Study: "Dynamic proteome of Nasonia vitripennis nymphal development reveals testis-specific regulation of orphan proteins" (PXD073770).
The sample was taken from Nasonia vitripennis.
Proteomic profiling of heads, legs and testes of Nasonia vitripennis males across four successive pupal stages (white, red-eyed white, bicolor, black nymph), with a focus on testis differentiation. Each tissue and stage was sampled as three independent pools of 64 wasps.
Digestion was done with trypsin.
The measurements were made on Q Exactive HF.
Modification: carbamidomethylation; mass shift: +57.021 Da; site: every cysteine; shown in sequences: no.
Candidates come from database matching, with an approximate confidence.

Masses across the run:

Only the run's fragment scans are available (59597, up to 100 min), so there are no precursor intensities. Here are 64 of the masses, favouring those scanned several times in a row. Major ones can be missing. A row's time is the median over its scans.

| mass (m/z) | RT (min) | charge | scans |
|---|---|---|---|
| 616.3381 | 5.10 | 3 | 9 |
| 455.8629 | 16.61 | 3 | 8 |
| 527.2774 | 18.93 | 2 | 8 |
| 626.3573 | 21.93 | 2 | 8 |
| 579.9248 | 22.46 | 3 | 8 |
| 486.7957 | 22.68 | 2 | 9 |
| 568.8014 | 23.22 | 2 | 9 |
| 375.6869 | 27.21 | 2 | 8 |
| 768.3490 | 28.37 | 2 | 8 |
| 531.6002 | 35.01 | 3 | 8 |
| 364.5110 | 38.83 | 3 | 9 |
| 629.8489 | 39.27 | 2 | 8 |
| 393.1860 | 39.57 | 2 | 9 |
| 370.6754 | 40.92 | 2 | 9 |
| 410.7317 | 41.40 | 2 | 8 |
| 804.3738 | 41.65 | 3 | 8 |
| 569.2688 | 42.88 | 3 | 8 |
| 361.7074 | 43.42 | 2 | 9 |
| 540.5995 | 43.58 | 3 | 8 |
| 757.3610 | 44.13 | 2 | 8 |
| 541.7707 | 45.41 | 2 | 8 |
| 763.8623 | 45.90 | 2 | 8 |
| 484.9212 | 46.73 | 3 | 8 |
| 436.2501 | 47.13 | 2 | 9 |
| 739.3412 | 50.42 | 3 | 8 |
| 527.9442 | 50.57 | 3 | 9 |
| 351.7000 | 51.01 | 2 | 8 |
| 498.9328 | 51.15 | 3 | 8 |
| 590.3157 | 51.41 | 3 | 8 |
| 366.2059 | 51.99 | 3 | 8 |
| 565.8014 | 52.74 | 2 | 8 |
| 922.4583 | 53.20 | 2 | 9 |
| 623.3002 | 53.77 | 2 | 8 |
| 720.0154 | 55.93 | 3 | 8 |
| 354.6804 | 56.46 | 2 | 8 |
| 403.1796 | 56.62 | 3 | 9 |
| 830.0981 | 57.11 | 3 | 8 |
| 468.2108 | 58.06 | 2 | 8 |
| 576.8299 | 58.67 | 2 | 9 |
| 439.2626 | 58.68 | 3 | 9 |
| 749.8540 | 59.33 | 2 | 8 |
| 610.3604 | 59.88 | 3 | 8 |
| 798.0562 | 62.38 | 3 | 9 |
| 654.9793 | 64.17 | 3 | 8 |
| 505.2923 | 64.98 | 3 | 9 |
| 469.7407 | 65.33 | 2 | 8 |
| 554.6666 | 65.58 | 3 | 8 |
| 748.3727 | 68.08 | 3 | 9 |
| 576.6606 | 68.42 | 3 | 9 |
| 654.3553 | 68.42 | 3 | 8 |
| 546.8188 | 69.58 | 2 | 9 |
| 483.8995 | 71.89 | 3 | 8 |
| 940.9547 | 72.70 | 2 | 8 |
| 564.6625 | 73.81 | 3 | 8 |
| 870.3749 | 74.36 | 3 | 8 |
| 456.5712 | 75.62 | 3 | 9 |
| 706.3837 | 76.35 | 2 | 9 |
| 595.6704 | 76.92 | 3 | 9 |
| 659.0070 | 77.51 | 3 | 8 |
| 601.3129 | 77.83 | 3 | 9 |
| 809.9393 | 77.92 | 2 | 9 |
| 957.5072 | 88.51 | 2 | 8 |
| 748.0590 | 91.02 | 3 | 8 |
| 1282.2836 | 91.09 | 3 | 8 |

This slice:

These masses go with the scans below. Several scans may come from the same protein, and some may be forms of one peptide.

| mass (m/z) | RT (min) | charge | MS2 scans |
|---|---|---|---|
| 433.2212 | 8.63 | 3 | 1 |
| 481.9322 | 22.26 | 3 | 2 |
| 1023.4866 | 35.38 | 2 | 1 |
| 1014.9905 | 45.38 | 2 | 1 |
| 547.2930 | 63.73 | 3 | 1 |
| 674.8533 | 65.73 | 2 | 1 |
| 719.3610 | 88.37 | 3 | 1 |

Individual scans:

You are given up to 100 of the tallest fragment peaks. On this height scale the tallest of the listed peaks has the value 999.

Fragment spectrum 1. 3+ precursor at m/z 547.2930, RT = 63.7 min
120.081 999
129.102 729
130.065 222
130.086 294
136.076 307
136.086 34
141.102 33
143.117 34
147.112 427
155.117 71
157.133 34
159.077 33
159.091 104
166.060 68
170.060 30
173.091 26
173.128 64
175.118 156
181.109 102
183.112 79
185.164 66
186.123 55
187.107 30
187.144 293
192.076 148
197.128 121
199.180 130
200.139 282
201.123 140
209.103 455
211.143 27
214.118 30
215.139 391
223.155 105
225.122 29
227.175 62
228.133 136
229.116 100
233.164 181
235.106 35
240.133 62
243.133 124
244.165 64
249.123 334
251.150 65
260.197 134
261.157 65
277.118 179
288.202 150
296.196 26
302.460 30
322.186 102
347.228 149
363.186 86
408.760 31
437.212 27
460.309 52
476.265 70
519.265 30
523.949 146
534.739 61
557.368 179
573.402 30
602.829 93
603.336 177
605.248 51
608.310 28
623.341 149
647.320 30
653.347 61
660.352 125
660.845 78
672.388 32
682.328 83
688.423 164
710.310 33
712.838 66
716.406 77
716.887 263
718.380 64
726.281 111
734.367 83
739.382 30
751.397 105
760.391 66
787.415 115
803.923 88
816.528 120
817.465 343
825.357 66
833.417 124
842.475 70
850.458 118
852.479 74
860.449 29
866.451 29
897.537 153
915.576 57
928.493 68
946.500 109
Likeliest peptide: YKFIETADDPLSLK [near certain, 99%]
Peak labels: {"120.081": "imm. F", "129.102": "y1-H2O", "130.086": "y1-NH3", "136.076": "imm. Y", "147.112": "y1", "260.197": "y2", "347.228": "y3", "460.309": "y4", "557.368": "y5", "647.320": "b11²⁺", "672.388": "y6", "682.328": "b12-NH3²⁺", "787.415": "y7"}

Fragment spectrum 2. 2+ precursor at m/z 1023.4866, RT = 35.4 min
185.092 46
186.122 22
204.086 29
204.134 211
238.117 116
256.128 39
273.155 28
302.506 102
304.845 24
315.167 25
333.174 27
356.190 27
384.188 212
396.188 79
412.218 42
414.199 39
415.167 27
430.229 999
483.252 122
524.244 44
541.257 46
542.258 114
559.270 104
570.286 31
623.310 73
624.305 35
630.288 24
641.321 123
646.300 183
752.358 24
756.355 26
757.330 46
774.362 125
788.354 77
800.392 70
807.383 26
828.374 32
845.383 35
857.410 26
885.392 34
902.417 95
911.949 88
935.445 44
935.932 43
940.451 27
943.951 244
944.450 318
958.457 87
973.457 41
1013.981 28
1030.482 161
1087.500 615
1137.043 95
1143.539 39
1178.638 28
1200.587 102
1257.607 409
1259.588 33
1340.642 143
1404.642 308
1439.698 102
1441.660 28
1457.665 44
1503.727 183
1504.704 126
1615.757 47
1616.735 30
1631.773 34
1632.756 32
Likeliest peptide: ASPSAQVM(ox)GLGGAQQSEPEGK with an M+1 precursor [near certain, 99%]
Peak labels: {"185.092": "int SP", "186.122": "y2-H2O", "204.134": "y2", "238.117": "b3-H2O", "256.128": "b3", "315.167": "y3-H2O", "333.174": "y3", "384.188": "int PSAQ", "396.188": "b5-H2O", "412.218": "y4-H2O", "414.199": "b5", "430.229": "y4", "483.252": "int PSAQV", "524.244": "b6-H2O", "541.257": "y5-H2O", "542.258": "b6", "559.270": "y5", "623.310": "b7-H2O", "624.305": "b7-NH3", "630.288": "int PSAQVM(ox)", "641.321": "b7", "646.300": "y6", "752.358": "y15²⁺", "756.355": "y7-H2O", "757.330": "y7-NH3", "774.362": "y7", "788.354": "b8", "807.383": "y16-H2O²⁺", "845.383": "b9", "885.392": "y8-NH3", "902.417": "y8", "911.949": "y19-CH4SO²⁺", "935.445": "y19-NH3²⁺", "940.451": "b10-H2O", "943.951": "y19²⁺", "944.450": "y19²⁺ 13C", "958.457": "b10", "973.457": "y9", "1013.981": "p-H2O²⁺", "1030.482": "y10", "1087.500": "y11", "1143.539": "b13", "1200.587": "y12", "1257.607": "y13", "1340.642": "y14-CH4SO", "1404.642": "y14", "1503.727": "y15", "1615.757": "b17", "1631.773": "y16"}

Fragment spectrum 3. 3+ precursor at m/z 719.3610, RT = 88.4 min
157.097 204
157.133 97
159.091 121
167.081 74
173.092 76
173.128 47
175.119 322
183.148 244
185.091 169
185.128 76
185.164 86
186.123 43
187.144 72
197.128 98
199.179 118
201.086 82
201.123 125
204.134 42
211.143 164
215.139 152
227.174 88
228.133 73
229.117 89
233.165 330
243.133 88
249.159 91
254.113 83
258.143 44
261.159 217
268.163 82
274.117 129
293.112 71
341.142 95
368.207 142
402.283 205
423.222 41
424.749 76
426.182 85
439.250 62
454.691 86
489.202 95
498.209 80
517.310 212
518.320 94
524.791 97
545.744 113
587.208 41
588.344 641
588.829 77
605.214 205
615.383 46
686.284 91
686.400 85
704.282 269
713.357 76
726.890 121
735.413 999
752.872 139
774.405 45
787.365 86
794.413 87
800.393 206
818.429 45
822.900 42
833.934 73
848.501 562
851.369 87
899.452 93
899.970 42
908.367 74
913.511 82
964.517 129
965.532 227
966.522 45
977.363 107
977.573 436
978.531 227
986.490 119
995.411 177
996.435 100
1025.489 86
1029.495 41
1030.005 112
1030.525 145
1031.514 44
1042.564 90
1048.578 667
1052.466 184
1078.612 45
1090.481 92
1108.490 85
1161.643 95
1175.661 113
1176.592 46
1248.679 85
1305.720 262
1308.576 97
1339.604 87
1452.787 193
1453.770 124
Likeliest peptide: PSSSMDVFGSLAELFADVKR [near certain, 99%]
Peak labels: {"157.097": "a2", "157.133": "int LA-CO", "167.081": "b2-H2O", "173.092": "int AE-CO", "173.128": "int SL-CO", "175.119": "y1", "185.091": "b2", "185.128": "int LA", "201.086": "int AE", "201.123": "int SL", "215.139": "int EL-CO", "233.165": "int LF-CO", "243.133": "int EL", "254.113": "b3-H2O", "258.143": "int GSL", "261.159": "int LF", "341.142": "b4-H2O", "368.207": "y6²⁺", "402.283": "y3", "424.749": "y7²⁺", "517.310": "y4", "524.791": "y9²⁺", "587.208": "b6-H2O", "588.344": "y5", "605.214": "b6", "686.284": "b7-H2O", "704.282": "b7", "713.357": "p-H2O³⁺", "726.890": "y13²⁺", "735.413": "y6", "833.934": "y15²⁺", "848.501": "y7", "851.369": "b8", "899.452": "y16²⁺", "908.367": "b9", "986.490": "y18²⁺", "995.411": "b10", "1030.005": "y19²⁺", "1048.578": "y9", "1090.481": "b11-H2O", "1108.490": "b11", "1161.643": "y10", "1248.679": "y11", "1305.720": "y12", "1308.576": "b13", "1452.787": "y13"}

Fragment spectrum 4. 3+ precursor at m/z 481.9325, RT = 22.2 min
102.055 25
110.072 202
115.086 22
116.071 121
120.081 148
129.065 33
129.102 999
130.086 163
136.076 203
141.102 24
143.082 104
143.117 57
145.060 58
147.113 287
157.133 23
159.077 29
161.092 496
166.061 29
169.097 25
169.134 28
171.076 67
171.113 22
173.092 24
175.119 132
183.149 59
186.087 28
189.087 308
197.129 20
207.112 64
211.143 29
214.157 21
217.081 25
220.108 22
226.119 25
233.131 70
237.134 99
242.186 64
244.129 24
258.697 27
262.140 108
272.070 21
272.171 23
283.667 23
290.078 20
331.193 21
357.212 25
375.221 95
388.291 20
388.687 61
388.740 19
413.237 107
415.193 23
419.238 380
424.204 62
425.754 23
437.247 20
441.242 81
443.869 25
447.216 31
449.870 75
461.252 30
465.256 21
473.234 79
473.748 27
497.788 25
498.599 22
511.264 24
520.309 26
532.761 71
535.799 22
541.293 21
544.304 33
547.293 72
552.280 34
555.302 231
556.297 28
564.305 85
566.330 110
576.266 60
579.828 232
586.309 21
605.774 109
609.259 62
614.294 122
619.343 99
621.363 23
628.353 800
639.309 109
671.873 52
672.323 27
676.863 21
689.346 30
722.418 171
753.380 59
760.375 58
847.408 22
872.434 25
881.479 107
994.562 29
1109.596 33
Likeliest peptide: TSPAARDELKLDK [near certain, 99%]
Peak labels: {"102.055": "imm. E", "129.102": "y1-H2O", "130.086": "y1-NH3", "147.113": "y1", "161.092": "a2", "171.076": "b2-H2O", "189.087": "b2", "244.129": "y2-H2O", "262.140": "y2", "357.212": "y3-H2O", "375.221": "y3", "419.238": "y11³⁺", "511.264": "int PAARD", "535.799": "y9-NH3²⁺", "544.304": "y9²⁺", "579.828": "y10²⁺", "619.343": "y11-H2O²⁺", "628.353": "y11²⁺", "671.873": "y12²⁺"}

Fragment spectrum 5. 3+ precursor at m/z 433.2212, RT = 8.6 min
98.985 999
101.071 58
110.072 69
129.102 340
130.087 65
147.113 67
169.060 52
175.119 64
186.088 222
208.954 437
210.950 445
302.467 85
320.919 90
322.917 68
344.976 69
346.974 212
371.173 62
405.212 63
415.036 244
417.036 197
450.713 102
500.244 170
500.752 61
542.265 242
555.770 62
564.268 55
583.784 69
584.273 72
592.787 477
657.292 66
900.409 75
Likeliest peptide: LGQVDKDHTER [near certain, 99%]
Peak labels: {"101.071": "imm. Q", "110.072": "imm. H", "175.119": "y1", "405.212": "y3", "450.713": "y7²⁺", "500.244": "y8²⁺", "542.265": "y4", "555.770": "y9-NH3²⁺", "564.268": "y9²⁺", "583.784": "y10-H2O²⁺", "584.273": "y10-NH3²⁺", "592.787": "y10²⁺", "657.292": "y5", "900.409": "y7"}

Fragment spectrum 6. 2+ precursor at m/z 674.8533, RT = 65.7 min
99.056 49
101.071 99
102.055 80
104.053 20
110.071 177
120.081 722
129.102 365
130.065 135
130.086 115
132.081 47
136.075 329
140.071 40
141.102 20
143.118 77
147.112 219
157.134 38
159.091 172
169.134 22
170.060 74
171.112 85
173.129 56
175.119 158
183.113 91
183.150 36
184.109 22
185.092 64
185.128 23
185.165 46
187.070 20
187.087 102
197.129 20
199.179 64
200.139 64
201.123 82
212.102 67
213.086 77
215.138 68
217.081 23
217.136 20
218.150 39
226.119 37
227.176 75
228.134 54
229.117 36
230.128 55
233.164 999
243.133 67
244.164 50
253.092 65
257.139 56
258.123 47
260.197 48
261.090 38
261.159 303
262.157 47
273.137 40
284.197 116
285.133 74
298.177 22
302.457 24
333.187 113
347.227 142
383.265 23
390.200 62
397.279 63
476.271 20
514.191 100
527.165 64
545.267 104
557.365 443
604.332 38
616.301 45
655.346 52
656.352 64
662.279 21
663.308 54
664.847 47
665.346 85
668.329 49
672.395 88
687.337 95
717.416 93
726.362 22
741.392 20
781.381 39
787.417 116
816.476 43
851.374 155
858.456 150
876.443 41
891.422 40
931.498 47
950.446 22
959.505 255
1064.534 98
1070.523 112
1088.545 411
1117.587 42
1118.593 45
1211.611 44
Compared with scan 1, the neutral mass is about 291.17 Da lighter. The peaks in common include scan 1's y1, y2, y3, y5, y6 and y7.
Likeliest peptide: FIETADDPLSLK [near certain, 99%]
Peak labels: {"102.055": "imm. E", "120.081": "imm. F", "129.102": "y1-H2O", "130.086": "y1-NH3", "147.112": "y1", "173.129": "int LS-CO", "183.113": "int LS-H2O", "185.092": "int DP-CO", "187.070": "int AD", "201.123": "int LS", "213.086": "int DP", "215.138": "int IE-CO", "233.164": "a2", "243.133": "int IE", "260.197": "y2", "261.159": "b2", "298.177": "int PLS", "347.227": "y3", "390.200": "b3", "557.365": "y5", "672.395": "y6", "787.417": "y7", "858.456": "y8", "959.505": "y9", "1070.523": "y10-H2O", "1088.545": "y10"}
Further peaks fit a co-eluting peptide: AVILVPSDEEFK, charge 2, m/z 673.87; its peaks: b2 171.112, b3 284.197, b4 397.279, y7 851.374, y8 950.446

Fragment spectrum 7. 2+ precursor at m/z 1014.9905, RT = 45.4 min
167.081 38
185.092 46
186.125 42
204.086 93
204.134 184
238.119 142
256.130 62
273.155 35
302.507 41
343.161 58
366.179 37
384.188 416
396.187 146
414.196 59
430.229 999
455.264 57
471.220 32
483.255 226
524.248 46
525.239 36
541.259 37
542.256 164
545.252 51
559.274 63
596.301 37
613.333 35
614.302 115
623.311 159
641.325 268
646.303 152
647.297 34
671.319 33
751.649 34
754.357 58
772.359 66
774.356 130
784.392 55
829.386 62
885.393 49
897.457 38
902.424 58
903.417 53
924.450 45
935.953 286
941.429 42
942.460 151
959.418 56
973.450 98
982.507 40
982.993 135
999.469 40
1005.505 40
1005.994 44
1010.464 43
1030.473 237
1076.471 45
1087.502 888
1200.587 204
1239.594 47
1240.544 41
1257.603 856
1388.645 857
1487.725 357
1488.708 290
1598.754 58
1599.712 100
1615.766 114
Likeliest peptide: ASPSAQVMGLGGAQQSEPEGK [near certain, 99%]
Peak labels: {"167.081": "int SP-H2O", "185.092": "int SP", "186.125": "y2-H2O", "204.134": "y2", "238.119": "b3-H2O", "256.130": "b3", "343.161": "b4", "384.188": "int PSAQ", "396.187": "b5-H2O", "414.196": "b5", "430.229": "y4", "483.255": "int PSAQV", "524.248": "b6-H2O", "525.239": "b6-NH3", "541.259": "y5-H2O", "542.256": "b6", "559.274": "y5", "613.333": "a7", "623.311": "b7-H2O", "641.325": "b7", "646.303": "y6", "754.357": "b8-H2O", "772.359": "b8", "774.356": "y7", "829.386": "b9", "885.393": "y8-NH3", "902.424": "y8", "924.450": "b10-H2O", "935.953": "y19²⁺", "942.460": "b10", "973.450": "y9", "1005.994": "p-H2O²⁺", "1030.473": "y10", "1087.502": "y11", "1200.587": "y12", "1239.594": "y13-H2O", "1257.603": "y13", "1388.645": "y14", "1487.725": "y15", "1598.754": "y16-NH3", "1599.712": "b17", "1615.766": "y16"}

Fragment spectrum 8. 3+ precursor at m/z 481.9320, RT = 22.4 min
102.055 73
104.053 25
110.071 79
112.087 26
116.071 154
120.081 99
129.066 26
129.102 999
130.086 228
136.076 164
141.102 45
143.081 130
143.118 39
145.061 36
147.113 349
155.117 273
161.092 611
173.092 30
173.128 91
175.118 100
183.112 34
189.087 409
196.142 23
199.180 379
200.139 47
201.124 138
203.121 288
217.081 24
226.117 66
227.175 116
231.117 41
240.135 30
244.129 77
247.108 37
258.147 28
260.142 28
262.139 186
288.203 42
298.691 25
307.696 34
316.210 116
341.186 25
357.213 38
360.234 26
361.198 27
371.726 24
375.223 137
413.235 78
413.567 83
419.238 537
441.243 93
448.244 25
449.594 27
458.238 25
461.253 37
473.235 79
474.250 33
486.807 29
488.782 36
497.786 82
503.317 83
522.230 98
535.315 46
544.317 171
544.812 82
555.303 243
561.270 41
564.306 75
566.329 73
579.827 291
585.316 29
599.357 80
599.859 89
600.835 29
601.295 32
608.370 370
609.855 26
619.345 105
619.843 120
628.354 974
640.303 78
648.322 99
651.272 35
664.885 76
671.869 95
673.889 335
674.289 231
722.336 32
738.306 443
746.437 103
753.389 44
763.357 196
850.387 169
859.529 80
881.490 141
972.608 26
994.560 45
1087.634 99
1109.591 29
Same precursor as scan 4 and at about the same time. The peaks in common include scan 4's b2, y1, y2, y3, y10²⁺, y11²⁺, y11³⁺ and y12²⁺.
Likeliest peptide: TSPAARDELKLDK [near certain, 99%]
Peak labels: {"102.055": "imm. E", "112.087": "imm. R-NH3", "129.102": "y1-H2O", "130.086": "y1-NH3", "147.113": "y1", "161.092": "a2", "189.087": "b2", "240.135": "int PAA", "244.129": "y2-H2O", "258.147": "a3", "262.139": "y2", "357.213": "y3-H2O", "375.223": "y3", "419.238": "y11³⁺", "503.317": "y4", "579.827": "y10²⁺", "619.345": "y11-H2O²⁺", "619.843": "y11-NH3²⁺", "628.354": "y11²⁺", "640.303": "int PAARDE", "671.869": "y12²⁺"}

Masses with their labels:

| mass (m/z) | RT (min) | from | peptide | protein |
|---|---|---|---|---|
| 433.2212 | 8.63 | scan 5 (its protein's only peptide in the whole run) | LGQVDKDHTER | uridine/cytidine kinase (A0A7M7GEK2) (rests on one peptide) |
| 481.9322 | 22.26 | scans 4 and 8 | TSPAARDELKLDK | Uncharacterized protein (A0A7M7H8Z2) |
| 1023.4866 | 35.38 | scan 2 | ASPSAQVM(ox)GLGGAQQSEPEGK with an M+1 precursor | Uncharacterized protein (A0A7M7H8Z2) |
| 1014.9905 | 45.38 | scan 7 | ASPSAQVMGLGGAQQSEPEGK | Uncharacterized protein (A0A7M7H8Z2) |
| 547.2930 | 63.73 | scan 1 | YKFIETADDPLSLK | Uncharacterized protein (A0A7M7H8Z2) |
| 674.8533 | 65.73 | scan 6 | FIETADDPLSLK | Uncharacterized protein (A0A7M7H8Z2) |
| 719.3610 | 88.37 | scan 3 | PSSSMDVFGSLAELFADVKR | Uncharacterized protein (A0A7M7H8Z2) |

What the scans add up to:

- Scans 1, 2, 3, 4, 6, 7 and 8: 5 peptides of Uncharacterized protein (103317650, A0A7M7H8Z2). These scans cover residues 48-101 and 171-184 of its 209 residues.